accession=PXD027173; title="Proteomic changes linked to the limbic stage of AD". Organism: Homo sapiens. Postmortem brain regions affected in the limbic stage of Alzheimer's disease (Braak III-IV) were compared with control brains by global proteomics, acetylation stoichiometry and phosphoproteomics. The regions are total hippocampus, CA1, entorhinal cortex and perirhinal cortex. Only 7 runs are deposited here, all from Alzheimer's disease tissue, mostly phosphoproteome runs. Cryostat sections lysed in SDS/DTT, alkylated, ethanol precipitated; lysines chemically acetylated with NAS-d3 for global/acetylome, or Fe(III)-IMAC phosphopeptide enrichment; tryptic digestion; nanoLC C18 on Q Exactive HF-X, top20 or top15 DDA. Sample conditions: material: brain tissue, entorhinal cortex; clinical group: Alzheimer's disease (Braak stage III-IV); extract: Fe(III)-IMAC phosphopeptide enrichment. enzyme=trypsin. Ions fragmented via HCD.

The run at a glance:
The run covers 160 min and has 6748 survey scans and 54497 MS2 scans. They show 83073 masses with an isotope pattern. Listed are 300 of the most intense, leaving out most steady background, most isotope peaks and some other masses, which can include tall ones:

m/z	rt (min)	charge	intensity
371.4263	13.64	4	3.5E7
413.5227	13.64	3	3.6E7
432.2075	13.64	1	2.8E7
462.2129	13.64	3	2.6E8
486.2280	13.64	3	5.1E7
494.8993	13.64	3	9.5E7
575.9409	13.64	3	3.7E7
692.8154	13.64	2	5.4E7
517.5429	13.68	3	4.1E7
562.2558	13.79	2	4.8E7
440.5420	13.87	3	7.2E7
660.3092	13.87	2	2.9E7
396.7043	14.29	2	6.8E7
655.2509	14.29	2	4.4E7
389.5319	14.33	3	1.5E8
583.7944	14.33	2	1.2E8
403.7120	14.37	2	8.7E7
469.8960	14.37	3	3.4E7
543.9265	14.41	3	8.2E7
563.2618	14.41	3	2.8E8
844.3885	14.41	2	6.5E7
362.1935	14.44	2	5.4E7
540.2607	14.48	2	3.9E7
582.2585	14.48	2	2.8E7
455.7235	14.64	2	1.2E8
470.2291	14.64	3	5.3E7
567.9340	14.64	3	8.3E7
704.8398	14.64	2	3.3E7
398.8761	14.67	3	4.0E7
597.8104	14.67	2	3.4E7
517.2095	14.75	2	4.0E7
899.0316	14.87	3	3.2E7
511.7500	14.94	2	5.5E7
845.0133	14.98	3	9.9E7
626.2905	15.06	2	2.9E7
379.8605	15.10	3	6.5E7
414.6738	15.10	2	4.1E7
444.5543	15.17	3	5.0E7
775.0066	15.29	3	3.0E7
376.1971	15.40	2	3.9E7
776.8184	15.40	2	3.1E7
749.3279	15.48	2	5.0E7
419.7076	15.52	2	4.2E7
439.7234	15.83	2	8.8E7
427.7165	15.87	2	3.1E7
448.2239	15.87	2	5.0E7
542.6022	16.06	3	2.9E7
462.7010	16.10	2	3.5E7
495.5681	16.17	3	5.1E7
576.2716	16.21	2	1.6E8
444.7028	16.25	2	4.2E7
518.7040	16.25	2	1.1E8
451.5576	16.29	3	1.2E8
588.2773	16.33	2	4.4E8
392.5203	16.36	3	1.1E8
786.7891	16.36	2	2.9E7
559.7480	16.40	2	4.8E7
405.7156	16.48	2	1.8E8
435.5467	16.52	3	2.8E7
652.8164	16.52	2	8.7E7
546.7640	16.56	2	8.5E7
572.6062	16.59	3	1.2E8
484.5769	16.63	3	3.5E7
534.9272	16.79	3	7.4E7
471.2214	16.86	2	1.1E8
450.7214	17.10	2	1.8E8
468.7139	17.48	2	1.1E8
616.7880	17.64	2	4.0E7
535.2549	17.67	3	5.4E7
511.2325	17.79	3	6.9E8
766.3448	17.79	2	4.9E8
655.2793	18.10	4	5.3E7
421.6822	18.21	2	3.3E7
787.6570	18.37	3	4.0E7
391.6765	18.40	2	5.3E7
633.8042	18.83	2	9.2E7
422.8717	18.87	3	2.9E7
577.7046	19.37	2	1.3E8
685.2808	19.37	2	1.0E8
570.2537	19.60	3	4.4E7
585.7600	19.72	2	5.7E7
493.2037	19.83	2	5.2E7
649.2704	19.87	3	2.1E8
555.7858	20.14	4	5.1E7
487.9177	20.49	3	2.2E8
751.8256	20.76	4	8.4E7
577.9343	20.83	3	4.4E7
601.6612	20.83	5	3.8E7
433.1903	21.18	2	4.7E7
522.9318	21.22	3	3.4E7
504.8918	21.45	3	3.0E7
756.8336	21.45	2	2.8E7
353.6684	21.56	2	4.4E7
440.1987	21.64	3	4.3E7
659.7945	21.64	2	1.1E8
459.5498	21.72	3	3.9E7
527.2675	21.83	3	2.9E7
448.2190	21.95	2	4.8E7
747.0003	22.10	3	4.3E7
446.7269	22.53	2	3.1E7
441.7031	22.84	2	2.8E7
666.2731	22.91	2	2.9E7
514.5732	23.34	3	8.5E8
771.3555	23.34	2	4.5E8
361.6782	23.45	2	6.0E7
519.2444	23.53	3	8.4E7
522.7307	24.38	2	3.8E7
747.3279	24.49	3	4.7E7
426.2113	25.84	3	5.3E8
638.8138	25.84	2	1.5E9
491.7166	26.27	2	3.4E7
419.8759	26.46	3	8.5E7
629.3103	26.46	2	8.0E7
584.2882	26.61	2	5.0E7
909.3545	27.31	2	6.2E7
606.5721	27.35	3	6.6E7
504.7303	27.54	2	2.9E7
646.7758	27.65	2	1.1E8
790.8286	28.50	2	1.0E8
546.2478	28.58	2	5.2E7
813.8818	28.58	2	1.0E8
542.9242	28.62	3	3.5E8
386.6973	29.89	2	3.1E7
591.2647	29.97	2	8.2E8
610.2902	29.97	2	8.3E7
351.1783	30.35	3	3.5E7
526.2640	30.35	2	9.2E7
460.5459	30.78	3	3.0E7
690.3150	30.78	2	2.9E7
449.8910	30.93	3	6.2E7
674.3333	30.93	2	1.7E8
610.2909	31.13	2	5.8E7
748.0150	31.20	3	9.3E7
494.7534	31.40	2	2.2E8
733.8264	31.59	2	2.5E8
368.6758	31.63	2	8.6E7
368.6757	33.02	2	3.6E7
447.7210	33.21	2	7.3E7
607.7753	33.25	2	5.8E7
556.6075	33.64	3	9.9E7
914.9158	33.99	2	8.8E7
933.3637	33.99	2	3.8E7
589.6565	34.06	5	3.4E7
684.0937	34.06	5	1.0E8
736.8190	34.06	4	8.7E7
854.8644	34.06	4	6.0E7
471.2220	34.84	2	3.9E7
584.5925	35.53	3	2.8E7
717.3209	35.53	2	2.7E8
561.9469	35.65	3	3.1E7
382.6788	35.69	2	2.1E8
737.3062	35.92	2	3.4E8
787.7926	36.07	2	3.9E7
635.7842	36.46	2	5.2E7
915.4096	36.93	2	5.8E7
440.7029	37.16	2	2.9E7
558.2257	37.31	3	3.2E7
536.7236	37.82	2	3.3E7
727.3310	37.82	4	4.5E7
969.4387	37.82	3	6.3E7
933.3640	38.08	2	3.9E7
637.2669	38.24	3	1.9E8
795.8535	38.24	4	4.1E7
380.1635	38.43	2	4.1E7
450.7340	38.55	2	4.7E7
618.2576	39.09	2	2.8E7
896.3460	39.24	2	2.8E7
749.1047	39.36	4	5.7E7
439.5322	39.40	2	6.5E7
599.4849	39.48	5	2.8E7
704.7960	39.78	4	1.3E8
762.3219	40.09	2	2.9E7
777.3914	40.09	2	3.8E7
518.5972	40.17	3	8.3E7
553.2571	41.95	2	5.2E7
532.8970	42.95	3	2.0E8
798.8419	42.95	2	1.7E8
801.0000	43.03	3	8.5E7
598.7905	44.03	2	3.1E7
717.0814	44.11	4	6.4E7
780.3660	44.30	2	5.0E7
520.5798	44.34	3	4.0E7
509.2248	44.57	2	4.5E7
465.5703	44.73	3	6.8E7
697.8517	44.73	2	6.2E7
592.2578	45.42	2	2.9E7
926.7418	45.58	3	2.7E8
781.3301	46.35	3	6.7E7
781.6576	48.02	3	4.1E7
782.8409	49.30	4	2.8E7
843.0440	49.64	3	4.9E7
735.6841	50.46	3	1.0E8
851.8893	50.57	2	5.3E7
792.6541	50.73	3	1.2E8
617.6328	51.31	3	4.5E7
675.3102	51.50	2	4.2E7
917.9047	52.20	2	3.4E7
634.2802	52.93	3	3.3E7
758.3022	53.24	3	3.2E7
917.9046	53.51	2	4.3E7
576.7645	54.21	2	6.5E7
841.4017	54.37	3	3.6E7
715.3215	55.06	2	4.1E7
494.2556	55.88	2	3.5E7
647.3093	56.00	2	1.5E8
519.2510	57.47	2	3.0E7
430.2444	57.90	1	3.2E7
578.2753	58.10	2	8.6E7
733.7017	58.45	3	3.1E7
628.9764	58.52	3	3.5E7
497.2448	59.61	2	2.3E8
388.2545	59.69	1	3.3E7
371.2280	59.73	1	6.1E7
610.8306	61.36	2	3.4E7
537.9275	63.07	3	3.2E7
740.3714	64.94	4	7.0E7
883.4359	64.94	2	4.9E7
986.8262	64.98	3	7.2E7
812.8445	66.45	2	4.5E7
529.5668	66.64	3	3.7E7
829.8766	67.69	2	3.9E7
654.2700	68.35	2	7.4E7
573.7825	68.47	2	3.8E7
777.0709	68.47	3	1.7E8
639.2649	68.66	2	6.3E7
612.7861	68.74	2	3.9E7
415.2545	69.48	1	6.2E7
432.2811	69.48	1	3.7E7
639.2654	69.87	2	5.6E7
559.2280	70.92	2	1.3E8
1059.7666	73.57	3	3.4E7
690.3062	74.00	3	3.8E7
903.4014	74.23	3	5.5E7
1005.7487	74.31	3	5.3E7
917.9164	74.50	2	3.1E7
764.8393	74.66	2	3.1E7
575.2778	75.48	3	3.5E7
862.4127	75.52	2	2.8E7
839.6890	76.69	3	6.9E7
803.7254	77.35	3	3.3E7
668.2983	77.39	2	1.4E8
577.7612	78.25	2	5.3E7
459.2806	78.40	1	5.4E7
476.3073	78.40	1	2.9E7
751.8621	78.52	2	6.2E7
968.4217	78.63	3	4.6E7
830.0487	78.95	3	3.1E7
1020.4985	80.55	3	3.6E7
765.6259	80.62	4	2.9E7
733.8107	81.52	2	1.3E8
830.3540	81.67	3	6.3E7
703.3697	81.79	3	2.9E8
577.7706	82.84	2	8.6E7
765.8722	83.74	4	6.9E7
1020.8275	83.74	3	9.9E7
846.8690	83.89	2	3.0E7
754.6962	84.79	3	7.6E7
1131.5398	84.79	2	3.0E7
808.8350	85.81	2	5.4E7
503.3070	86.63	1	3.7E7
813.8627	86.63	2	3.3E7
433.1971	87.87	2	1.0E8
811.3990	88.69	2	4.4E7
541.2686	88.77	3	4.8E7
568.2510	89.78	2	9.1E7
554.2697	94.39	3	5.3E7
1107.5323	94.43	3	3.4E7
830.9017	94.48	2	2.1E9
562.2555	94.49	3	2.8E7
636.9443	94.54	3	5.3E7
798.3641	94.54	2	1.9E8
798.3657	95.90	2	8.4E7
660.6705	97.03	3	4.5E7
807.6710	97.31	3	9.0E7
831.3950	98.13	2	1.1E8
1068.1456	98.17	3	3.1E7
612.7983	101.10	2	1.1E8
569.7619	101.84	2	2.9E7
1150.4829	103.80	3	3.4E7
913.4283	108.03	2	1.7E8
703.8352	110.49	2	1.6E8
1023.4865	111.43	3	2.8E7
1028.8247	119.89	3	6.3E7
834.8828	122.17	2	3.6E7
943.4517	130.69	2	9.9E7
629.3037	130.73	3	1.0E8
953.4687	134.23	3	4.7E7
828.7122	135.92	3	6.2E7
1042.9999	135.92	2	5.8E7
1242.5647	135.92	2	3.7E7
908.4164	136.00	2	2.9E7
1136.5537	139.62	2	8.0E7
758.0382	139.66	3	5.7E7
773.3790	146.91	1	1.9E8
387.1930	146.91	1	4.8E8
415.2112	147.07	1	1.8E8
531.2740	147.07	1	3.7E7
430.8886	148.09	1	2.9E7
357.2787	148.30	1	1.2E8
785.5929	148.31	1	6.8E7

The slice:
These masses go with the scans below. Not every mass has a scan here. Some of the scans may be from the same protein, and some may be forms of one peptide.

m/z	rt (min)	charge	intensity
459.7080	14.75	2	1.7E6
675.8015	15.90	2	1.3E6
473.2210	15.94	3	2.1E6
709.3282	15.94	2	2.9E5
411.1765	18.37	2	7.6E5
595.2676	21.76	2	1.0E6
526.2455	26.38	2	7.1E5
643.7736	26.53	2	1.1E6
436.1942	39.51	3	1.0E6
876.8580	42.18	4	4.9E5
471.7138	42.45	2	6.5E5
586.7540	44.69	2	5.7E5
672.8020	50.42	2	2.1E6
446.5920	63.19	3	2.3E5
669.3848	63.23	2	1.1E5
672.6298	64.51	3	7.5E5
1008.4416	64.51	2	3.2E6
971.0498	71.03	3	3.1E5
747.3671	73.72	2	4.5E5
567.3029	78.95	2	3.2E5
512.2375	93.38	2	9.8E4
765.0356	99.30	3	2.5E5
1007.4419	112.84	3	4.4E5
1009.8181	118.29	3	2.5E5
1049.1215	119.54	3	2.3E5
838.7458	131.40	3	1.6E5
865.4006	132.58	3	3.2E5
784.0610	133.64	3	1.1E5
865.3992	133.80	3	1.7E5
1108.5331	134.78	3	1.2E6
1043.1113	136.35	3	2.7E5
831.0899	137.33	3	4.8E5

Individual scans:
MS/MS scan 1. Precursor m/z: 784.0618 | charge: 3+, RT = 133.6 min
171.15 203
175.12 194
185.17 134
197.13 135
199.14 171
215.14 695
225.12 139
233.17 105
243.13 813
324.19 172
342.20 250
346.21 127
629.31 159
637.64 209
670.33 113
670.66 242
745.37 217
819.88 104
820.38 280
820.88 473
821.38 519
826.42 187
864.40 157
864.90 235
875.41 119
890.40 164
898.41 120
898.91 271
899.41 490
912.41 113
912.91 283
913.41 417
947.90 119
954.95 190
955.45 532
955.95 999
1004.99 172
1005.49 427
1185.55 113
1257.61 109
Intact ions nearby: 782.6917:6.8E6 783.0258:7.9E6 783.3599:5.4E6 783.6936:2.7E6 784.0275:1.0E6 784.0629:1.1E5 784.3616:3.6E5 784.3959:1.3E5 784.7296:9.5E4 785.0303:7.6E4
Sequence: VVFIAAPTIT(ph)PGLNEDESLQR (0.45) / VVFIAAPT(ph)ITPGLNEDESLQR (0.10)
The fragments leave the site open.
From: Isoform 3 of Peripheral plasma membrane protein CASK (CASK, O14936-3) (or a close relative), if the peptide is right
Annotation for the first candidate: y1 +R = 175.12; y11 = 1257.61; y11++ = 629.31; y15++ = 875.41; b2 +VV = 199.14; b3 +F = 346.21; y15-H3PO4++ = 826.42; a2 = 171.15

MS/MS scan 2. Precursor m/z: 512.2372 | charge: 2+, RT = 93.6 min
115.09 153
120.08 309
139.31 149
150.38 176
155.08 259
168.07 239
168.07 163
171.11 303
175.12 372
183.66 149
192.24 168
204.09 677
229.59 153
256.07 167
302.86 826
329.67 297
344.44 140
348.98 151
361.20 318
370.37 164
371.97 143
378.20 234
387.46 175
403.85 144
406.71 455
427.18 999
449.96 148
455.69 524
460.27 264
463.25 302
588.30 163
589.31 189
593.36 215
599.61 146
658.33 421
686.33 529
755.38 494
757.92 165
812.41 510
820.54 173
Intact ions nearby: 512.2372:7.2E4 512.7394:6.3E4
Sequence: LGPS(ph)EVWR (0.99)
From: Synemin (SYNM, O15061)
Annotation: y1 +R = 175.12; y2 +W = 361.20; y3 +V = 460.27; y4 +E = 589.31; y6++ +PS(ph) = 427.18; y7++ +G = 455.69; b2 +LG = 171.11; y5-H3PO4 = 658.33; y5-H3PO4++ = 329.67; y6-H3PO4 = 755.38; y6-H3PO4++ = 378.20; y7-H3PO4 = 812.41; y7-H3PO4++ = 406.71; precursor-H3PO4++ = 463.25; GP internal = 155.08

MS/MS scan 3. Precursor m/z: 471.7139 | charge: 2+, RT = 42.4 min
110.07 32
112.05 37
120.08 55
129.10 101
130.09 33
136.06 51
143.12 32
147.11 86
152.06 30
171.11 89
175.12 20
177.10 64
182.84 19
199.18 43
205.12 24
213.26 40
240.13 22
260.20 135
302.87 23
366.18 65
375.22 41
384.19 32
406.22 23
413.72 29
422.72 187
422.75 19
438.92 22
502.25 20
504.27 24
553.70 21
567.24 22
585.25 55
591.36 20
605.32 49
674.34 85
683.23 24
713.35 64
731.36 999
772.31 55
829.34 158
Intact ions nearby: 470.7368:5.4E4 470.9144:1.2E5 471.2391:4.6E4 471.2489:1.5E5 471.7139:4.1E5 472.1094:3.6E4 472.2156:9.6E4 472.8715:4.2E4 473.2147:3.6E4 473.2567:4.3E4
Sequence: GLS(ph)TEDLK (0.50) / LGS(ph)TEDLK (0.45)
These differ by one swap of neighbours.
From: Isoform 3 of Peripheral plasma membrane protein CASK (CASK, O14936-3) (or a close relative), if the peptide is right
Annotation for the first candidate: y1 +K = 147.11; y2 +L = 260.20; y3 +D = 375.22; y4 +E = 504.27; y5 +T = 605.32; y6 +S(ph) = 772.31; b2 +GL = 171.11; b6 = 683.23; y1-H2O = 129.10; y1-NH3 = 130.09; y6-H3PO4 = 674.34; b3-H3PO4 = 240.13; b6-H3PO4 = 585.25; a2 = 143.12; precursor-H3PO4++ = 422.72

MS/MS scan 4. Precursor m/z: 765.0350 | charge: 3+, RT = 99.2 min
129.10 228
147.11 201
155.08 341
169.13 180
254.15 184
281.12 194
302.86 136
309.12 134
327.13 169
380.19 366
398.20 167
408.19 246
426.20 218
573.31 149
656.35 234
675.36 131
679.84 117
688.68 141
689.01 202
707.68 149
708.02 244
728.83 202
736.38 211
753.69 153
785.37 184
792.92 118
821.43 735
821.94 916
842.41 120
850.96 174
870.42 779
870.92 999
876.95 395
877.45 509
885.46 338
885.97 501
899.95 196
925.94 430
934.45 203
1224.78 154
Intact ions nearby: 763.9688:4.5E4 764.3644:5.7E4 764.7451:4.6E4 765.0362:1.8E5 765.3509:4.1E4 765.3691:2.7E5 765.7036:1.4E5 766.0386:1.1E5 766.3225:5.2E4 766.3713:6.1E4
Sequence: GDGPVQGIINFEQKES(ph)NGPVK (0.90)
From: Superoxide dismutase [Cu-Zn] (SOD1, P00441)
Annotation: y1 +K = 147.11; y12++ = 728.83; y13++ +I = 785.37; y15++ +GI = 870.42; y16++ +Q = 934.45; y18+++ +PV = 688.68; y19+++ +G = 707.68; b4 = 327.13; b5 +V = 426.20; y1-H2O = 129.10; y12-H3PO4++ = 679.84; y13-H3PO4++ = 736.38; y14-H3PO4++ = 792.92; y15-H3PO4++ = 821.43; y16-H3PO4++ = 885.46; y16-NH3++ = 925.94; b4-H2O = 309.12; b5-H2O = 408.19; a5 = 398.20; GPV internal = 254.15; y18+++ 13C = 689.01; y19+++ 13C = 708.02; y15-H3PO4++ 13C = 821.94; y15++ 13C = 870.92; y16-H3PO4++ 13C = 885.97

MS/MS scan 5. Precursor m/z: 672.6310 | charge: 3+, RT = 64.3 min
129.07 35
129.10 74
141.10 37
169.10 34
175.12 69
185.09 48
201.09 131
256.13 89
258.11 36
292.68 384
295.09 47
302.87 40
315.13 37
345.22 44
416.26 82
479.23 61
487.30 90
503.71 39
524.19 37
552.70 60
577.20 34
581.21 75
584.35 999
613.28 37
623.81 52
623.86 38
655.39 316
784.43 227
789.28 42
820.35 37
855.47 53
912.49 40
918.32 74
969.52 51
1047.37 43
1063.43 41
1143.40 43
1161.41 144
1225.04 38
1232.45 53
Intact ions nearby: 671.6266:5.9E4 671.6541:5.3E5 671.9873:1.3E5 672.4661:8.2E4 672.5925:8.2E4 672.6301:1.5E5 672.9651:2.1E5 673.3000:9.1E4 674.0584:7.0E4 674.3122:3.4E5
Sequence: SPAPGS(ph)PDEEGGAEAPAAGIR (0.98)
From: Synemin (SYNM, O15061)
Annotation: y1 +R = 175.12; y3 +GI = 345.22; y4 +A = 416.26; y5 +A = 487.30; y6 +P = 584.35; y6++ = 292.68; y7 +A = 655.39; y8 +E = 784.43; y9 +A = 855.47; y10 +G = 912.49; y11 +G = 969.52; b2 +SP = 185.09; b3 +A = 256.13; b6 +PGS(ph) = 577.20; b8 +PD = 789.28; b9 +E = 918.32; b10 +E = 1047.37; b12 +GG = 1161.41; b13 +A = 1232.45; b6-H3PO4 = 479.23; b9-H3PO4 = 820.35; b12-H3PO4 = 1063.43; b12-H2O = 1143.40; GA internal = 129.07; PA-CO internal = 141.10; PA internal = 169.10; AE internal = 201.09; GAE internal = 258.11; EGGA internal = 315.13

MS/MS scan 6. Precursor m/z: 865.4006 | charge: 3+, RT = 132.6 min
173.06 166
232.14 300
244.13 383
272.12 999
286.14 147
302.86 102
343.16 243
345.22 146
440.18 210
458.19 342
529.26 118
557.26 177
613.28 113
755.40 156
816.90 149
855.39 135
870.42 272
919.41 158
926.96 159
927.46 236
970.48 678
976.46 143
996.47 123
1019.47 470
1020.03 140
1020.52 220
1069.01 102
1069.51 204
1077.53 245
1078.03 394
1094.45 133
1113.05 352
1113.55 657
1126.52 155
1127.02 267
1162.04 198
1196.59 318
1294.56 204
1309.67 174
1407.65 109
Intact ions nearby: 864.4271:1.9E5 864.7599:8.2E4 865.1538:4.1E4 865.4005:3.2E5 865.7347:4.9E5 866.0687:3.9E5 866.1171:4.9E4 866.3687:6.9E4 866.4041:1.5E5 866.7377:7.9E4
Sequence: DGVADVSIEDSVISLS(ph)GDHC(cam)IIGR (0.99)
From: Superoxide dismutase [Cu-Zn] (SOD1, P00441)
Annotation: y2 +GR = 232.14; y3 +I = 345.22; y6 +HC(cam)I = 755.40; y7 +D = 870.42; y9 +S(ph)G = 1094.45; y11 +SL = 1294.56; y12 +I = 1407.65; y16++ = 919.41; y18++ +SI = 1019.47; y19++ +V = 1069.01; y20++ +D = 1126.52; y21++ +A = 1162.04; b2 +DG = 173.06; b3 +V = 272.12; b4 +A = 343.16; b5 +D = 458.19; b6 +V = 557.26; y9-H3PO4 = 996.47; y11-H3PO4 = 1196.59; y12-H3PO4 = 1309.67; y17-H3PO4++ = 926.96; y18-H3PO4++ = 970.48; y20-H3PO4++ = 1077.53; y21-H3PO4++ = 1113.05; b5-H2O = 440.18; a3 = 244.13; a6 = 529.26; VAD internal = 286.14; y17-H3PO4++ 13C = 927.46; y19++ 13C = 1069.51; y20-H3PO4++ 13C = 1078.03; y21-H3PO4++ 13C = 1113.55; y20++ 13C = 1127.02

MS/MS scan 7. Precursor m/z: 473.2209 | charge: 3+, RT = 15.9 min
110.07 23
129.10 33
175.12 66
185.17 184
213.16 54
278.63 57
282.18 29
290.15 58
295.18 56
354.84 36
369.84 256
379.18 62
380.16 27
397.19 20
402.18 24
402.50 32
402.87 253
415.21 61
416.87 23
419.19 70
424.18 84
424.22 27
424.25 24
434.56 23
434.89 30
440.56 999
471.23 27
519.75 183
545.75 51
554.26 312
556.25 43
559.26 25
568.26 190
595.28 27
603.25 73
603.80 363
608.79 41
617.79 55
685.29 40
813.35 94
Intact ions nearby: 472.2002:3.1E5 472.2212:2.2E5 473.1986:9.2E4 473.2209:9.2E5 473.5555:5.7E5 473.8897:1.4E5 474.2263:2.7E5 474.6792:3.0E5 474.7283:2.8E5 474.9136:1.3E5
Sequence: IVS(ph)PKQEHEDR (0.99)
From: BTB/POZ domain-containing protein KCTD8 (KCTD8, Q6ZWB6)
Annotation: y1 +R = 175.12; y2 +D = 290.15; y3 +E = 419.19; y4 +H = 556.25; y4++ = 278.63; y5 +E = 685.29; y6 +Q = 813.35; y7++ +K = 471.23; y8++ +P = 519.75; y9++ +S(ph) = 603.25; y9+++ = 402.50; b2 +IV = 213.16; b3 +S(ph) = 380.16; y9-H3PO4++ = 554.26; y10-H3PO4++ = 603.80; b3-H3PO4 = 282.18; a2 = 185.17; precursor-H3PO4+++ = 440.56; imm H = 110.07

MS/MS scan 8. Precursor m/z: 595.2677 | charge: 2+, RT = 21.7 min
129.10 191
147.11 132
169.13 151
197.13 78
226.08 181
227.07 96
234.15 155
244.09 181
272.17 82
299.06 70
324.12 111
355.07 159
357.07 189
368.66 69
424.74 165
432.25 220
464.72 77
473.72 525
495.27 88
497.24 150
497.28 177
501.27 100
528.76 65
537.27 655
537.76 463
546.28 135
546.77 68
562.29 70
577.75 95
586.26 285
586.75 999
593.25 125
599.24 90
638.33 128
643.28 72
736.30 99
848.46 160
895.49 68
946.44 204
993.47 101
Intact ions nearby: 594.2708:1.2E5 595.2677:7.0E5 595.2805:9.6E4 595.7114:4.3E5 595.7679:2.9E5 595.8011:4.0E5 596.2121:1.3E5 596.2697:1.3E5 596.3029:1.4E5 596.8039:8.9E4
Sequence: QDPLHS(ph)PTSK (0.98)
From: Transmembrane protein 132C (TMEM132C, Q8N3T6)
Annotation: y1 +K = 147.11; y2 +S = 234.15; y4 +PT = 432.25; y5 +S(ph) = 599.24; y6 +H = 736.30; y6++ = 368.66; y8 +PL = 946.44; y8++ = 473.72; b2 +QD = 244.09; y1-H2O = 129.10; y5-H3PO4 = 501.27; y6-H3PO4 = 638.33; y8-H3PO4 = 848.46; y8-H3PO4++ = 424.74; y8-H2O++ = 464.72; b2-H2O = 226.08; b2-NH3 = 227.07; b3-NH3 = 324.12; precursor-H3PO4++ = 546.28; precursor-H2O++ = 586.26; precursor-NH3++ = 586.75

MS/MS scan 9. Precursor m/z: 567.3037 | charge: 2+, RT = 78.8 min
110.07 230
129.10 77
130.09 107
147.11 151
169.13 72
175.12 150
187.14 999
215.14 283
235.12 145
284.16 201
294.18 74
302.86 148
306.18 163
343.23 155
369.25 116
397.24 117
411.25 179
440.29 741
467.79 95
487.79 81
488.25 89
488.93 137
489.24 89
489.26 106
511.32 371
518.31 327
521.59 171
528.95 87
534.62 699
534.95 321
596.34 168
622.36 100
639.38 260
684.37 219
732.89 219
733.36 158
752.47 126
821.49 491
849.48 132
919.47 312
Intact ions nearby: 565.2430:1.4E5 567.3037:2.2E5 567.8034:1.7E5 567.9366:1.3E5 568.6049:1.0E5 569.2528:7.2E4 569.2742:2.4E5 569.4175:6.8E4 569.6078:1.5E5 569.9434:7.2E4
Sequence: TLS(ph)LQAPPVK (0.99)
From: Ras GTPase-activating protein 4 (RASA4, O43374) (or a close relative)
Annotation: y1 +K = 147.11; y3 +PV = 343.23; y4 +P = 440.29; y5 +A = 511.32; y6 +Q = 639.38; y7 +L = 752.47; y8 +S(ph) = 919.47; b2 +TL = 215.14; y1-H2O = 129.10; y1-NH3 = 130.09; y6-NH3 = 622.36; y8-H3PO4 = 821.49; y8-H3PO4++ = 411.25; y9-H3PO4++ = 467.79; b3-H3PO4 = 284.16; b4-H3PO4 = 397.24; b6-H3PO4 = 596.34; a2 = 187.14; precursor-H3PO4++ = 518.31; PPV internal = 294.18

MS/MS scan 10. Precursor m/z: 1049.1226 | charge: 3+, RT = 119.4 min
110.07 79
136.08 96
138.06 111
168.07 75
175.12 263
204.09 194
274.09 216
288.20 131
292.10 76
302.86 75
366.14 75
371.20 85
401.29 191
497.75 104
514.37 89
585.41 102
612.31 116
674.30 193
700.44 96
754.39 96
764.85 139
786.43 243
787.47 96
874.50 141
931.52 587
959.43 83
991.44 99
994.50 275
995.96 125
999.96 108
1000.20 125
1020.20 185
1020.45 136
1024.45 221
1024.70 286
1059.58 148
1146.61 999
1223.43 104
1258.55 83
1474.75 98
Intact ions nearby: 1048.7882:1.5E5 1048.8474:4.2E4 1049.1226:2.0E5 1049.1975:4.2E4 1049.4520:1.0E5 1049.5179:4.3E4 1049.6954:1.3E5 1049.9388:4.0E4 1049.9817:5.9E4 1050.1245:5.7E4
Sequence: QNS(ph)LNDEGC(cam)QSDLEDNVSQGSSDALLLR isolated at M+1 (0.50) / QNSLNDEGC(cam)QS(ph)DLEDNVSQGSSDALLLR isolated at M+1 (0.35)
The fragments leave the site open.
From: BTB/POZ domain-containing protein KCTD8 (KCTD8, Q6ZWB6)
Annotation for the first candidate: y1 +R = 175.12; y2 +L = 288.20; y3 +L = 401.29; y4 +L = 514.37; y5 +A = 585.41; y6 +D = 700.44; y7 +S = 787.47; y8 +S = 874.50; y9 +G = 931.52; y10 +Q = 1059.58; y11 +S = 1146.61; y14 +DNV = 1474.75

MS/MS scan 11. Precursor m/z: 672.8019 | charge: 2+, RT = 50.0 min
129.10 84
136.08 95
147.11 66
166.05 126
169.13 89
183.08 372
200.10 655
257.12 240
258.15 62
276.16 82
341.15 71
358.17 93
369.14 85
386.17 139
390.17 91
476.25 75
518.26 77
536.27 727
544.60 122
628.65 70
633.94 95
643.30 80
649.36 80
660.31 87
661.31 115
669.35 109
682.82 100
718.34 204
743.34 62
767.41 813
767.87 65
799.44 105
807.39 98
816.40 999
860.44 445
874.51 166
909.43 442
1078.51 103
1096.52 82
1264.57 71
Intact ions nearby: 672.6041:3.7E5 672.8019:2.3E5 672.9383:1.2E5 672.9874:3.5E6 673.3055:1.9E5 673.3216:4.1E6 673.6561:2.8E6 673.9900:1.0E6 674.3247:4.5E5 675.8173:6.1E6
Sequence: unassigned

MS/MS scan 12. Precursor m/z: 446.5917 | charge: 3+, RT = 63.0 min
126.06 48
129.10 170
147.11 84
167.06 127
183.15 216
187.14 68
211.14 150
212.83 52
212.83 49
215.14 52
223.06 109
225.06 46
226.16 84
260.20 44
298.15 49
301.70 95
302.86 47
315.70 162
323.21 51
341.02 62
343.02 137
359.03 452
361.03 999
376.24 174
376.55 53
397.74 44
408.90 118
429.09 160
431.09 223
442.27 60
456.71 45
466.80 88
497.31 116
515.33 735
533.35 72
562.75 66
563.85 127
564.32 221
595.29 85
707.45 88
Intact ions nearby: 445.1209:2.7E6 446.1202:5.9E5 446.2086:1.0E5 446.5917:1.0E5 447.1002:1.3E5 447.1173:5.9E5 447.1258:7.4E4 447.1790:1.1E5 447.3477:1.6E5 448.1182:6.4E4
Sequence: LPPPKPLPGT(ph)LK (0.99)
From: Disintegrin and metalloproteinase domain-containing protein 10 (ADAM10, O14672)
Annotation: y1 +K = 147.11; y2 +L = 260.20; y5 +PGT(ph) = 595.29; y5++ = 298.15; y10++ = 564.32; y10+++ = 376.55; y11+++ +P = 408.90; b2 +LP = 211.14; b5 +PPK = 533.35; b6++ +P = 315.70; y1-H2O = 129.10; y5-H3PO4 = 497.31; y7-H3PO4 = 707.45; y9-H3PO4++ = 466.80; y11-H3PO4++ = 563.85; a2 = 183.15; PPK internal = 323.21

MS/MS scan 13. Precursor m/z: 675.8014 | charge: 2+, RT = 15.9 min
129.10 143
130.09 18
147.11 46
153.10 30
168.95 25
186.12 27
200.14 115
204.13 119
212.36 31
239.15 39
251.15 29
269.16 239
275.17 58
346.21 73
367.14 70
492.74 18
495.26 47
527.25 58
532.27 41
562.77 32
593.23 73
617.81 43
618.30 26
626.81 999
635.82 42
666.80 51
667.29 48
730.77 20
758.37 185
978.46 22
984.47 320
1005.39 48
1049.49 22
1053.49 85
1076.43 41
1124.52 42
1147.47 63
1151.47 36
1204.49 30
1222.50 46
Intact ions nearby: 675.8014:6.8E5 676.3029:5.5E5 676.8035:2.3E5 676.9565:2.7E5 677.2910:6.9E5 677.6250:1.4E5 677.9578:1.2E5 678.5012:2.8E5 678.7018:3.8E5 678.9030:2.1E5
Sequence: KAS(ph)PEPEGEAAGK (0.99)
From: Interferon regulatory factor 2-binding protein 1 (IRF2BP1, Q8IU81)
Annotation: y1 +K = 147.11; y2 +G = 204.13; y3 +A = 275.17; y4 +A = 346.21; y6 +GE = 532.27; y8 +PE = 758.37; y10 +PE = 984.47; y10++ = 492.74; y11 +S(ph) = 1151.47; y12 +A = 1222.50; b2 +KA = 200.14; b3 +S(ph) = 367.14; b5 +PE = 593.23; b9 = 1005.39; b10 +A = 1076.43; b11 +A = 1147.47; b12 +G = 1204.49; y1-H2O = 129.10; y1-NH3 = 130.09; y2-H2O = 186.12; y11-H3PO4 = 1053.49; y11-H3PO4++ = 527.25; y12-H3PO4 = 1124.52; y12-H3PO4++ = 562.77; b3-H3PO4 = 269.16; b5-H3PO4 = 495.26; b10-H3PO4 = 978.46; b11-H3PO4 = 1049.49; precursor-H3PO4++ = 626.81; precursor-H2O++ = 666.80; precursor-NH3++ = 667.29

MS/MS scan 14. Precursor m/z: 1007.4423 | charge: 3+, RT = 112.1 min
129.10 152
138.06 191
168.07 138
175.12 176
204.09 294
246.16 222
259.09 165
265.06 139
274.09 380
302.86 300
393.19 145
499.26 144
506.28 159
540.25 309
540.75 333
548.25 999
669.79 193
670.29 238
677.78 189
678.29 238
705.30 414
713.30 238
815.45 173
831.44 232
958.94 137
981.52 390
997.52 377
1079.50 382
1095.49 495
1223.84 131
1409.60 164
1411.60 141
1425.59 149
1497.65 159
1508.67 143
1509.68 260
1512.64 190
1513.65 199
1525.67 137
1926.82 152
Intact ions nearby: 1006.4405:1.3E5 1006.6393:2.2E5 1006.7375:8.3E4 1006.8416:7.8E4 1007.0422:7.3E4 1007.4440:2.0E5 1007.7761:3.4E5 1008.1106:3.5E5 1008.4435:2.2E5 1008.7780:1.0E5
Sequence: DMPHPLAGSSSEEAVGGDSTPS(ph)PDLLM(ox)AR (0.90)
From: Sorting nexin-30 (SNX30, Q5VWJ9)
Annotation: y1 +R = 175.12; y2 +A = 246.16; y3 +M(ox) = 393.19; y4 +L = 506.28; y7 +PDL = 831.44; y9 +PS(ph) = 1095.49; y9++ = 548.25; y14 = 1512.64; b13++ = 669.79; b14 +A = 1409.60; b14++ = 705.30; b15 +V = 1508.67; y9-H3PO4 = 997.52; y9-H3PO4++ = 499.26; EE internal = 259.09; PS(ph) internal = 265.06; b13++ 13C = 670.29; b15 13C = 1509.68; y14 13C = 1513.65

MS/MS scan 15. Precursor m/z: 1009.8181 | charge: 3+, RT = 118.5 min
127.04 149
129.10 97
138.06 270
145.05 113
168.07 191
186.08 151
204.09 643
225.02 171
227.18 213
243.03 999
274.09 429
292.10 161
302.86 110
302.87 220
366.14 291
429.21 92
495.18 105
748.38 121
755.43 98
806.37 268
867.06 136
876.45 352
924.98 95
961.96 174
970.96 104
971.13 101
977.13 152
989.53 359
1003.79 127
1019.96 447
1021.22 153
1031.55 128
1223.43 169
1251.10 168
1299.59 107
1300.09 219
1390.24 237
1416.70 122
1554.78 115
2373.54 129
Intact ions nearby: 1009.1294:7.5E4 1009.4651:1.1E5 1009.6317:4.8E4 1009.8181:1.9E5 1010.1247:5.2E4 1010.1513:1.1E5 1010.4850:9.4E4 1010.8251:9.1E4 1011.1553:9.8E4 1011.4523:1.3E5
Sequence: SFGDKDLILPN(deam)GGTPAGT(ph)SSPASSSSLLNR (0.60)
From: Sorting nexin-30 (SNX30, Q5VWJ9), if the peptide is right
Annotation: y10 = 1031.55; y16++ = 806.37; y21++ = 1019.96; b8 = 876.45; b9 +L = 989.53; b14 = 1416.70; y21-H3PO4++ = 970.96; b15-H2O++ = 748.38

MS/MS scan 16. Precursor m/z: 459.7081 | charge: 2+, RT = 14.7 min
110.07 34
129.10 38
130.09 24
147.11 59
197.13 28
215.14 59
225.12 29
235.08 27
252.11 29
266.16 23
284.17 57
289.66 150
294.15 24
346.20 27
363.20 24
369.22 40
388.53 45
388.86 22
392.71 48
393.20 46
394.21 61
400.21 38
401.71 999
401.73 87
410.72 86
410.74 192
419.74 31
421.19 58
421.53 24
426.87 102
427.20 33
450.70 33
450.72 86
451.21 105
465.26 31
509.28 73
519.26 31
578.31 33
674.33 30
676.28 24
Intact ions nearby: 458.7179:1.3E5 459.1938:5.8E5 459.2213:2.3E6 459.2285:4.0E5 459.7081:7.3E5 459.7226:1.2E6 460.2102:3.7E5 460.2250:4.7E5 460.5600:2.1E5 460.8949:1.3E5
Sequence: ELS(ph)PQHK (0.99)
From: Leucine zipper protein 1 (LUZP1, Q86V48)
Annotation: y1 +K = 147.11; y2 +H = 284.17; y4 +PQ = 509.28; y5 +S(ph) = 676.28; y1-H2O = 129.10; y1-NH3 = 130.09; y2-H2O = 266.16; y5-H3PO4 = 578.31; y5-H3PO4++ = 289.66; y6-H3PO4++ = 346.20; b2-H2O = 225.12; b6-H3PO4 = 674.33; a2 = 215.14; precursor-H3PO4++ = 410.72; precursor-H2O++ = 450.70; imm H = 110.07

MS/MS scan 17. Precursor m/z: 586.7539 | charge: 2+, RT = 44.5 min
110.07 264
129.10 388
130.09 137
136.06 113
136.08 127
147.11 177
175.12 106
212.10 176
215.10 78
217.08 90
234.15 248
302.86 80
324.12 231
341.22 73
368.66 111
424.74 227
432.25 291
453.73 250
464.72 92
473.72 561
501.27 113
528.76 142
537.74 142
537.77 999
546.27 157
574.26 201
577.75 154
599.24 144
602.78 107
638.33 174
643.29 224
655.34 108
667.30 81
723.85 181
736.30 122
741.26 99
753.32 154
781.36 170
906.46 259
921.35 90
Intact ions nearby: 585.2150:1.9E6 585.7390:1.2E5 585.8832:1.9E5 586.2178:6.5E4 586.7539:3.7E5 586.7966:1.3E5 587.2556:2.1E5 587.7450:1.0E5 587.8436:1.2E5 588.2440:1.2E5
Compared with scan 8, this peptide measures about 17.03 Da lighter. Recurring here: scan 8's y1, y2, y4, y5, y6, y6++ and y8++.
Sequence: (pyro)-QDPLHS(ph)PTSK (0.99)
From: Transmembrane protein 132C (TMEM132C, Q8N3T6)
Annotation: y1 +K = 147.11; y2 +S = 234.15; y4 +PT = 432.25; y5 +S(ph) = 599.24; y6 +H = 736.30; y6++ = 368.66; y8++ +PL = 473.72; b3 +(pyro)-QDP = 324.12; b5 +LH = 574.26; b6 +S(ph) = 741.26; y1-H2O = 129.10; y1-NH3 = 130.09; y5-H3PO4 = 501.27; y6-H3PO4 = 638.33; y8-H3PO4++ = 424.74; b6-H3PO4 = 643.29; b8-H2O = 921.35; a5 = 546.27; precursor-H3PO4++ = 537.77; precursor-H2O++ = 577.75; imm H = 110.07

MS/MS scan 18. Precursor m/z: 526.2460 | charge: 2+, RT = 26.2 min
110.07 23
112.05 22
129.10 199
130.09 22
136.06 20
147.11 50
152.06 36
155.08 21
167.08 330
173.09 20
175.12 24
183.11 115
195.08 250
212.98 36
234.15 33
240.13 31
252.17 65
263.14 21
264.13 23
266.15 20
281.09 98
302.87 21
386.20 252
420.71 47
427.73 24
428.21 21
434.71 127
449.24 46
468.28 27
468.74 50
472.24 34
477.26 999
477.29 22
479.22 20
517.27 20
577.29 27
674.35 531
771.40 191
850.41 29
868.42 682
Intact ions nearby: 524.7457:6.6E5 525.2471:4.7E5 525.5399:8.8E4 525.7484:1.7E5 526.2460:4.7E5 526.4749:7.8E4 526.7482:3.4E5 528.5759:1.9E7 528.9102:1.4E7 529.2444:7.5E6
Sequence: LS(ph)PPQSQSK (0.99)
From: BAR/IMD domain-containing adapter protein 2 (BAIAP2, Q9UQB8)
Annotation: y1 +K = 147.11; y2 +S = 234.15; y4 +SQ = 449.24; y5 +Q = 577.29; y6 +P = 674.35; y7 +P = 771.40; y7++ = 386.20; b2 +LS(ph) = 281.09; y1-H2O = 129.10; y1-NH3 = 130.09; y8-H3PO4++ = 420.71; b2-H3PO4 = 183.11; precursor-H3PO4++ = 477.26

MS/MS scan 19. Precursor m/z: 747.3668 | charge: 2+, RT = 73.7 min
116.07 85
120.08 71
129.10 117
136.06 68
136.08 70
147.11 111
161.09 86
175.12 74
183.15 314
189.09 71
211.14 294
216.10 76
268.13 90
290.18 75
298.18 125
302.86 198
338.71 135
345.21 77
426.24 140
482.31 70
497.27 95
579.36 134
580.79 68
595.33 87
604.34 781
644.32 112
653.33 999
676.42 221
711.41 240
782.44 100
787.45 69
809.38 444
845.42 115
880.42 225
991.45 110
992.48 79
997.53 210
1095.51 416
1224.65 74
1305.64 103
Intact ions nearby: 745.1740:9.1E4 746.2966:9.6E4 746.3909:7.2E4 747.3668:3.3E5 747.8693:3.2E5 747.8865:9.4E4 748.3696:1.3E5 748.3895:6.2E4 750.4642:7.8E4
Sequence: STPLSQAPSLS(ph)PTK (0.80) / STPLSQAPS(ph)LSPTK (0.10)
The fragments leave the site open.
From: Muscular LMNA-interacting protein (MLIP, Q5VWP3)
Annotation for the first candidate: y1 +K = 147.11; y3 +PT = 345.21; y7 = 809.38; y8 +A = 880.42; y10 +SQ = 1095.51; y12 +PL = 1305.64; y12++ = 653.33; b2 +ST = 189.09; y1-H2O = 129.10; y7-H3PO4 = 711.41; y8-H3PO4 = 782.44; y9-NH3 = 991.45; y10-H3PO4 = 997.53; y12-H3PO4++ = 604.34; y12-H2O++ = 644.32; b3-H2O = 268.13; a2 = 161.09; PL-CO internal = 183.15; PL internal = 211.14; SQ internal = 216.10; PLS internal = 298.18; PLSQ internal = 426.24; PLSQA internal = 497.27

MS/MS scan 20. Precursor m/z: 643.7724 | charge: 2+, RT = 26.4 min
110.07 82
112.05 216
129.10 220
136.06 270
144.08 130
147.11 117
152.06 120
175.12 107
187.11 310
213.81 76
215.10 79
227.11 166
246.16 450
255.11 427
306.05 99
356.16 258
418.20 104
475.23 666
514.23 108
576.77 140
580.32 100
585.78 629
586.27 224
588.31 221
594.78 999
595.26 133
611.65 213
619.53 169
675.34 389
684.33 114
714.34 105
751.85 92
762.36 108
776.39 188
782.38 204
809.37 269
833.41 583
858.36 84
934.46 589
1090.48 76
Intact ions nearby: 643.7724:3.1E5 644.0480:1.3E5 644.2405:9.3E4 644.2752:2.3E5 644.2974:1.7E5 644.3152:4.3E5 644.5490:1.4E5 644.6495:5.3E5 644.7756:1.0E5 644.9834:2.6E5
Sequence: GS(ph)QTGTSIGGDAR (0.98)
From: Synemin (SYNM, O15061)
Annotation: y1 +R = 175.12; y2 +A = 246.16; y4 +GD = 418.20; y5 +G = 475.23; y6 +I = 588.31; y7 +S = 675.34; y8 +T = 776.39; y9 +G = 833.41; y10 +T = 934.46; b3-H3PO4 = 255.11; b4-H3PO4 = 356.16; b6-H3PO4 = 514.23; b8-H3PO4 = 714.34; precursor-H3PO4++ = 594.78

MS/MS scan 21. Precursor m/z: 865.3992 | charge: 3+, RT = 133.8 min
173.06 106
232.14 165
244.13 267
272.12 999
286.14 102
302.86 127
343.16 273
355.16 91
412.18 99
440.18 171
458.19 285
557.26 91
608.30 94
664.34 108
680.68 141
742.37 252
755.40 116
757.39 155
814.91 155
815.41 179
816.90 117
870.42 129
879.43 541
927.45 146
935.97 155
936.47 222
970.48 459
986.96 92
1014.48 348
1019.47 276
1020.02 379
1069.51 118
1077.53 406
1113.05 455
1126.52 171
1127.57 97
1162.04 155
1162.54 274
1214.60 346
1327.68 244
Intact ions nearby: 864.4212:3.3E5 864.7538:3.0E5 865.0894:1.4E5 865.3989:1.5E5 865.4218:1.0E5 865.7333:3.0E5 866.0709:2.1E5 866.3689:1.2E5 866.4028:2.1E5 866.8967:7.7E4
Same precursor as scan 6. A modification may sit on another residue here, which would move the fragments between the two sites. Shared peaks include scan 6's b5, b6, y2, y6, y7, y18++, y20++ and y21++.
Sequence: DGVADVS(ph)IEDSVISLSGDHC(cam)IIGR (0.99)
From: Superoxide dismutase [Cu-Zn] (SOD1, P00441)
Annotation: y2 +GR = 232.14; y6 = 755.40; y7 +D = 870.42; y8 +G = 927.45; y9 +S = 1014.48; y10 +L = 1127.57; y11 +S = 1214.60; y12 +I = 1327.68; y12++ = 664.34; y14++ +SV = 757.39; y15++ +D = 814.91; y16++ +E = 879.43; y17++ +I = 935.97; y18++ +S(ph) = 1019.47; y20++ +DV = 1126.52; y21++ +A = 1162.04; b2 +DG = 173.06; b3 +V = 272.12; b4 +A = 343.16; b5 +D = 458.19; b6 +V = 557.26; y18-H3PO4++ = 970.48; y19-H3PO4++ = 1020.02; y20-H3PO4++ = 1077.53; y21-H3PO4++ = 1113.05; b5-H2O = 440.18; a3 = 244.13; VAD internal = 286.14; y15++ 13C = 815.41; y17++ 13C = 936.47; y21++ 13C = 1162.54

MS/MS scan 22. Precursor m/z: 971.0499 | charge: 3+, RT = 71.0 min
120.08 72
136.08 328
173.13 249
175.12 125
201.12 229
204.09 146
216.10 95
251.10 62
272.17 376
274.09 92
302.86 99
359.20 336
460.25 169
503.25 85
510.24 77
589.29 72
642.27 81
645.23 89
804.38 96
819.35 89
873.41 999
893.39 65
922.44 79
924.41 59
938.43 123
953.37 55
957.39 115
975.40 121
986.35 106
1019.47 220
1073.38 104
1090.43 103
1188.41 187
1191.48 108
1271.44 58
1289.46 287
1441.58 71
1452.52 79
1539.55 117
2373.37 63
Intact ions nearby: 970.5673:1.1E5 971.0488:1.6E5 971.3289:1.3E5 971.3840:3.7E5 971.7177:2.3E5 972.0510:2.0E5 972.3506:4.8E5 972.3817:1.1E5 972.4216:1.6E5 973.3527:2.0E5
Sequence: SISQSSTDSYSSAASYTDSS(ph)DDETSPR (0.95)
From: Adenosylhomocysteinase 3 (AHCYL2, Q96HN2)
Annotation: y1 +R = 175.12; y2 +P = 272.17; y3 +S = 359.20; y4 +T = 460.25; y5 +E = 589.29; y7 +DD = 819.35; y8 +S(ph) = 986.35; y9 +S = 1073.38; y10 +D = 1188.41; y11 +T = 1289.46; y11++ = 645.23; y12 +Y = 1452.52; y13 +S = 1539.55; b2 +SI = 201.12; b5 +SQS = 503.25; b9 = 893.39; y9-H3PO4 = 975.40; y10-H3PO4 = 1090.43; y11-H3PO4 = 1191.48; y11-H2O = 1271.44; a2 = 173.13; SQ internal = 216.10; SY internal = 251.10; imm Y = 136.08

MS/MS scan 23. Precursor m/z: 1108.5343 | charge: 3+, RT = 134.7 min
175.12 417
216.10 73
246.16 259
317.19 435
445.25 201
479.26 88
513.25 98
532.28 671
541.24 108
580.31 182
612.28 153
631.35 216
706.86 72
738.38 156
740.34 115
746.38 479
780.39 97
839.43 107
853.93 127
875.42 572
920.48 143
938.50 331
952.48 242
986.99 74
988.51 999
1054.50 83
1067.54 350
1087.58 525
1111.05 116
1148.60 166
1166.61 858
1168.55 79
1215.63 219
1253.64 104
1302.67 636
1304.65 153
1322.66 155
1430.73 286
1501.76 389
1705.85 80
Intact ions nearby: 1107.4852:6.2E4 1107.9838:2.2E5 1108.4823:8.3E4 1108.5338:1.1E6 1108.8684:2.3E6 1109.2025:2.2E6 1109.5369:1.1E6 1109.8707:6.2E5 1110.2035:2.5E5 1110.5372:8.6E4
Sequence: TPQGPVSATVEVSS(ph)PTGFAQSQVLEDVSQAAR (0.98)
From: Synemin (SYNM, O15061)
Annotation: y1 +R = 175.12; y2 +A = 246.16; y3 +A = 317.19; y4 +Q = 445.25; y5 +S = 532.28; y6 +V = 631.35; y7 +D = 746.38; y8 +E = 875.42; y9 +L = 988.51; y10 +V = 1087.58; y11 +Q = 1215.63; y12 +S = 1302.67; y13 +Q = 1430.73; y14 +A = 1501.76; y16 +GF = 1705.85; y18++ +PT = 952.48; b6 = 580.31; b8 +SA = 738.38; b9 +T = 839.43; b10 +V = 938.50; b11 +E = 1067.54; b12 +V = 1166.61; b13 +S = 1253.64; y13-H2O++ = 706.86; y19-H3PO4++ = 986.99; b10-H2O = 920.48; b12-H2O = 1148.60; b14-H3PO4 = 1322.66; QS internal = 216.10; PQGPV internal = 479.26

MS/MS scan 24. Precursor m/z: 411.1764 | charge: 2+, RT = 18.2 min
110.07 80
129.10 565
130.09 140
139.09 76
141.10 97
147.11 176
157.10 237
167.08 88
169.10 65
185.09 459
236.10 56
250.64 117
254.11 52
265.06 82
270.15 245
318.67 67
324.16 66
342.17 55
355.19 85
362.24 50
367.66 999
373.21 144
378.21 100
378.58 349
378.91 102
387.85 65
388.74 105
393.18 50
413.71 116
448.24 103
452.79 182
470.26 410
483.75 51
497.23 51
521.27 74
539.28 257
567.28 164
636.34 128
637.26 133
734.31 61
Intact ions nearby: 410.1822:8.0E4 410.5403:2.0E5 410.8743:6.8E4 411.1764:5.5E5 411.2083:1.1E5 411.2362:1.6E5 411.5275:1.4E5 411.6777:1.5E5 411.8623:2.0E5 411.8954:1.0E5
Sequence: SPS(ph)PPEK (0.99)
From: Potassium channel subfamily K member 4 (KCNK4, Q9NYG8)
Annotation: y1 +K = 147.11; y3 +PE = 373.21; y4 +P = 470.26; y5 +S(ph) = 637.26; y6 +P = 734.31; y6++ = 367.66; b2 +SP = 185.09; y1-H2O = 129.10; y1-NH3 = 130.09; y5-H3PO4 = 539.28; y5-H3PO4++ = 270.15; y6-H3PO4 = 636.34; y6-H3PO4++ = 318.67; b2-H2O = 167.08; b3-H3PO4 = 254.11; a2 = 157.10; PS(ph) internal = 265.06; PPE internal = 324.16

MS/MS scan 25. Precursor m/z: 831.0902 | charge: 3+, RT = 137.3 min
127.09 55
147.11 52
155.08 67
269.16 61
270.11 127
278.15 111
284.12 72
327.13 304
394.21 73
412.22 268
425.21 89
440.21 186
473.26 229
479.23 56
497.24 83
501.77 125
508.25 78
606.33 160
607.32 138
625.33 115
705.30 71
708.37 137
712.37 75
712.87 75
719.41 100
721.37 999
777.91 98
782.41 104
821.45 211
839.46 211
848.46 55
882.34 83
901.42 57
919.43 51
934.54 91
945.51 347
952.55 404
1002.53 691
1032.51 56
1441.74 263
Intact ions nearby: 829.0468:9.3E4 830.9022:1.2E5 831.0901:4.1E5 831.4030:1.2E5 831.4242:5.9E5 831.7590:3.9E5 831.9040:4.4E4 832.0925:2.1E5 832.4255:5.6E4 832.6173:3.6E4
Sequence: T(ph)GGVQTVTLIPGDGIGPEISAAVMK (0.70) / TGGVQT(ph)VTLIPGDGIGPEISAAVMK (0.15)
The fragments leave the site open.
From: Isocitrate dehydrogenase [NAD] subunit alpha, mitochondrial (IDH3A, P50213)
Annotation for the first candidate: y1 +K = 147.11; y2 +M = 278.15; y6 = 606.33; y7 +I = 719.41; y8 +E = 848.46; y9 +P = 945.51; y9++ = 473.26; y10 +G = 1002.53; y10++ = 501.77; y15 = 1441.74; y15++ = 721.37; y16++ +I = 777.91; y15-H2O++ = 712.37; b5-H3PO4 = 425.21; b7-H3PO4 = 625.33; b7-H2O = 705.30; b9-H3PO4 = 839.46; b9-H2O = 919.43; b10-H3PO4 = 952.55; b10-H2O = 1032.51; PG-CO internal = 127.09; PG internal = 155.08; PGD internal = 270.11; GPE internal = 284.12; PGDG internal = 327.13; PGDGI internal = 440.21; PGDGIG internal = 497.24; y15-H2O++ 13C = 712.87

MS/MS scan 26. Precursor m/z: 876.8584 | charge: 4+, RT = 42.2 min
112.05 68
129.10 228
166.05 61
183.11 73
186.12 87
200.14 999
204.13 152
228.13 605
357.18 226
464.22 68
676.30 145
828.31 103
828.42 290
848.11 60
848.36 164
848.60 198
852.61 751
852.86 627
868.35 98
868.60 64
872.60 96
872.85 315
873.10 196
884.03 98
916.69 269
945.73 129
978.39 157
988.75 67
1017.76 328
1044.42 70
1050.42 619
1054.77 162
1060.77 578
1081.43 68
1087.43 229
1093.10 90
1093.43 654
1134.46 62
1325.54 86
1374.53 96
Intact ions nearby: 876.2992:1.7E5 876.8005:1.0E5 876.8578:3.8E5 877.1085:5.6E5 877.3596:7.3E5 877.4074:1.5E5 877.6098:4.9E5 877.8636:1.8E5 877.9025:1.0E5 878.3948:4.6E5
Sequence: NLESEGKPEDEGSTEDEGKS(ph)DEEEKPDMEGK (0.20) / NLESEGKPEDEGS(ph)TEDEGKSDEEEKPDMEGK (0.20) / NLES(ph)EGKPEDEGSTEDEGKSDEEEKPDMEGK (0.10) / NLESEGKPEDEGST(ph)EDEGKSDEEEKPDMEGK (0.10)
The fragments leave the site open.
From: Transcription elongation factor A protein-like 5 (TCEAL5, Q5H9L2), if the peptide is right
Annotation for the first candidate: y2 +GK = 204.13; y4 +ME = 464.22; y6 +PD = 676.30; y29+++ = 1093.10; b2 +NL = 228.13; b3 +E = 357.18; y1-H2O = 129.10; y2-H2O = 186.12; a2 = 200.14; precursor-NH3++++ = 872.60; precursor-NH3++++ 13C = 872.85; precursor-NH3++++ 13C2 = 873.10

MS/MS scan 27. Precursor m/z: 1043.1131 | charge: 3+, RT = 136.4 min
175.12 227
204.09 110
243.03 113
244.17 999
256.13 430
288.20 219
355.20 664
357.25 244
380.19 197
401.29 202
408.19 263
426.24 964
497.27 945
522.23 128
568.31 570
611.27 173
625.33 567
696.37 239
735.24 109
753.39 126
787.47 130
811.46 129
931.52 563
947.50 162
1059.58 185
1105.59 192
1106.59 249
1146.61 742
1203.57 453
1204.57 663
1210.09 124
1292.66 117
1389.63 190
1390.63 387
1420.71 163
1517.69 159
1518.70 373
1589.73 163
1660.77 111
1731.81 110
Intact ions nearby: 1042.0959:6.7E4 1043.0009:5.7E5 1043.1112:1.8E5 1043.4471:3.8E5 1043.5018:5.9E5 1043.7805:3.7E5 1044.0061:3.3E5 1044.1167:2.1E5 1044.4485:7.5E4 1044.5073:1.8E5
Sequence: (pyro)-QNS(ph)LNDEGC(cam)QSDLEDNVSQGSSDALLLR (0.85)
From: BTB/POZ domain-containing protein KCTD8 (KCTD8, Q6ZWB6)
Annotation: y1 +R = 175.12; y2 +L = 288.20; y3 +L = 401.29; y7 = 787.47; y9 +GS = 931.52; y10 +Q = 1059.58; y11 +S = 1146.61; b6 = 735.24; b4-H3PO4 = 408.19; b5-H3PO4 = 522.23

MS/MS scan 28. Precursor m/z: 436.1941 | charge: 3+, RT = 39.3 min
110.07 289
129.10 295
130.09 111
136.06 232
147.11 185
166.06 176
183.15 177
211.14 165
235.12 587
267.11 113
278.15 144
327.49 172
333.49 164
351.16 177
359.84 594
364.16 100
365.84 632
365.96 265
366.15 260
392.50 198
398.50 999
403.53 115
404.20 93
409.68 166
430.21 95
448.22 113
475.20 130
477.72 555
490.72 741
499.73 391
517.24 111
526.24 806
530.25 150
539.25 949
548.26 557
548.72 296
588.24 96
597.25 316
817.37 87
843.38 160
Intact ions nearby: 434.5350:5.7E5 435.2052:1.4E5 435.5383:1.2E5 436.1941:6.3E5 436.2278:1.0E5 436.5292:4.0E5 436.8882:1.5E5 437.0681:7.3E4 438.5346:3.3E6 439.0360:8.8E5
Sequence: IPHEFHTS(ph)MK (0.70) / IPHEFHT(ph)SMK (0.30)
The fragments leave the site open.
From: Synemin (SYNM, O15061)
Annotation for the first candidate: y1 +K = 147.11; y2 +M = 278.15; y8++ = 548.72; y8+++ = 366.15; y9++ +P = 597.25; y9+++ = 398.50; b2 +IP = 211.14; y1-H2O = 129.10; y1-NH3 = 130.09; y4-H3PO4 = 448.22; y8-H3PO4++ = 499.73; y9-H3PO4++ = 548.26; y9-H2O++ = 588.24; a2 = 183.15; precursor-H3PO4+++ = 403.53; PHE internal = 364.16; imm H = 110.07

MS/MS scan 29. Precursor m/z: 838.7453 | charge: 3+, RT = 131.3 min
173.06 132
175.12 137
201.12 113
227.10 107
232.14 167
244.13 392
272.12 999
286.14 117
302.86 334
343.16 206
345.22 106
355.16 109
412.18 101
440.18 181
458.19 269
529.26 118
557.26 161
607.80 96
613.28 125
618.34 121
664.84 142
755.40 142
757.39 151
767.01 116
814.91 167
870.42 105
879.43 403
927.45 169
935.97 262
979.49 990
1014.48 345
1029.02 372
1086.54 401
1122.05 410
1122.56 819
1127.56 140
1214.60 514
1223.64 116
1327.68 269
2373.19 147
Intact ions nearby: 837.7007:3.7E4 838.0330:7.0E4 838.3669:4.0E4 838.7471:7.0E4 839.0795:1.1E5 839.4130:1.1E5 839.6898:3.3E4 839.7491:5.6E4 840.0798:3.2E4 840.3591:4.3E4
Against scan 21, the neutral mass is about 79.96 Da lighter. The peaks in common include that scan's y9, y10, y11, y12, y14++, y15++, y16++ and y17++. Moved by the same mass, divided by the ion's charge: scan 21's y18++ to 979.49, y20++ to 1086.54, y21++ to 1122.05.
Sequence: DGVADVSIEDSVISLSGDHC(cam)IIGR (0.99)
From: Superoxide dismutase [Cu-Zn] (SOD1, P00441)
Annotation: y1 +R = 175.12; y2 +G = 232.14; y3 +I = 345.22; y5 +C(cam)I = 618.34; y6 +H = 755.40; y7 +D = 870.42; y8 +G = 927.45; y9 +S = 1014.48; y10 +L = 1127.56; y11 +S = 1214.60; y11++ = 607.80; y12 +I = 1327.68; y14++ +SV = 757.39; y15++ +D = 814.91; y16++ +E = 879.43; y17++ +I = 935.97; y18++ +S = 979.49; y19++ +V = 1029.02; y20++ +D = 1086.54; y21++ +A = 1122.05; b2 +DG = 173.06; b3 +V = 272.12; b4 +A = 343.16; b5 +D = 458.19; b6 +V = 557.26; b5-H2O = 440.18; a3 = 244.13; a6 = 529.26; SI internal = 201.12; VAD internal = 286.14; y21++ 13C = 1122.56

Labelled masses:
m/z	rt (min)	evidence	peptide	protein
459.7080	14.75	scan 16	ELS(ph)PQHK	LUZP1
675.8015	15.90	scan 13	KAS(ph)PEPEGEAAGK	IRF2BP1
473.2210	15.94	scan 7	IVS(ph)PKQEHEDR	KCTD8
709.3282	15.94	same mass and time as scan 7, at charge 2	IVS(ph)PKQEHEDR	KCTD8
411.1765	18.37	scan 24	SPS(ph)PPEK	KCNK4
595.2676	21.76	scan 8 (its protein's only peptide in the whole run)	QDPLHS(ph)PTSK	TMEM132C (rests on one peptide)
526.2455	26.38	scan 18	LS(ph)PPQSQSK	BAIAP2
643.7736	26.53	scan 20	GS(ph)QTGTSIGGDAR	SYNM
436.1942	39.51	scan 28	IPHEFHTS(ph)MK (site uncertain)	SYNM
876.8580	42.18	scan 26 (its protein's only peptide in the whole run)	NLESEGKPEDEGSTEDEGKS(ph)DEEEKPDMEGK (only a guess)	TCEAL5, if the peptide is right (rests on one peptide)
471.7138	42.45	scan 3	GLS(ph)TEDLK (uncertain)	CASK (or a close relative), if the peptide is right
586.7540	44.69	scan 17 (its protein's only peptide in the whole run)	(pyro)-QDPLHS(ph)PTSK	TMEM132C (rests on one peptide)
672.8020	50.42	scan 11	unknown	-
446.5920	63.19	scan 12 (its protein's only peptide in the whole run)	LPPPKPLPGT(ph)LK	ADAM10 (rests on one peptide)
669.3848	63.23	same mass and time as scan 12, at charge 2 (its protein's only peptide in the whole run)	LPPPKPLPGT(ph)LK	ADAM10 (rests on one peptide)
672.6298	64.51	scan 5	SPAPGS(ph)PDEEGGAEAPAAGIR	SYNM
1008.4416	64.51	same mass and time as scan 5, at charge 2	SPAPGS(ph)PDEEGGAEAPAAGIR	SYNM
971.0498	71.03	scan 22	SISQSSTDSYSSAASYTDSS(ph)DDETSPR	AHCYL2
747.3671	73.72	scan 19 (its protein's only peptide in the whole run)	STPLSQAPSLS(ph)PTK (site uncertain)	MLIP (rests on one peptide)
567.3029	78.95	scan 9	TLS(ph)LQAPPVK	RASA4 (or a close relative)
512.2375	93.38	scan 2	LGPS(ph)EVWR	SYNM
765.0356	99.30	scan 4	GDGPVQGIINFEQKES(ph)NGPVK	SOD1
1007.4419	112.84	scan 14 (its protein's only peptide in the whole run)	DMPHPLAGSSSEEAVGGDSTPS(ph)PDLLM(ox)AR	SNX30 (rests on one peptide)
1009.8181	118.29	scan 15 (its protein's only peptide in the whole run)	SFGDKDLILPN(deam)GGTPAGT(ph)SSPASSSSLLNR (uncertain)	SNX30, if the peptide is right (rests on one peptide)
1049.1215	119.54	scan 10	QNS(ph)LNDEGC(cam)QSDLEDNVSQGSSDALLLR isolated at M+1 (site uncertain)	KCTD8
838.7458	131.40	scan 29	DGVADVSIEDSVISLSGDHC(cam)IIGR	SOD1
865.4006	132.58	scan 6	DGVADVSIEDSVISLS(ph)GDHC(cam)IIGR	SOD1
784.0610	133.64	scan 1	VVFIAAPTIT(ph)PGLNEDESLQR (only a guess)	CASK (or a close relative), if the peptide is right
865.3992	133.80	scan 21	DGVADVS(ph)IEDSVISLSGDHC(cam)IIGR	SOD1
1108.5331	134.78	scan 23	TPQGPVSATVEVSS(ph)PTGFAQSQVLEDVSQAAR	SYNM
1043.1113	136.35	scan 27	(pyro)-QNS(ph)LNDEGC(cam)QSDLEDNVSQGSSDALLLR	KCTD8
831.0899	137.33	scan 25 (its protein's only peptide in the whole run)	T(ph)GGVQTVTLIPGDGIGPEISAAVMK (site uncertain)	IDH3A (rests on one peptide)

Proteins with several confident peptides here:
- Scans 2, 5, 20, 23 and 28: 5 peptides of Synemin (SYNM, O15061). These scans cover residues 383-395, 929-938, 1044-1064, 1094-1125 and 1129-1136 of its 1565 residues.
- Scans 4, 6, 21 and 29: 2 peptides of Superoxide dismutase [Cu-Zn] (SOD1, P00441). These scans cover residues 11-31 and 93-116 of its 154 residues.
- Scans 7, 10 and 27: 2 peptides of BTB/POZ domain-containing protein KCTD8 (KCTD8, Q6ZWB6). These scans cover residues 153-180 and 326-336 of its 473 residues.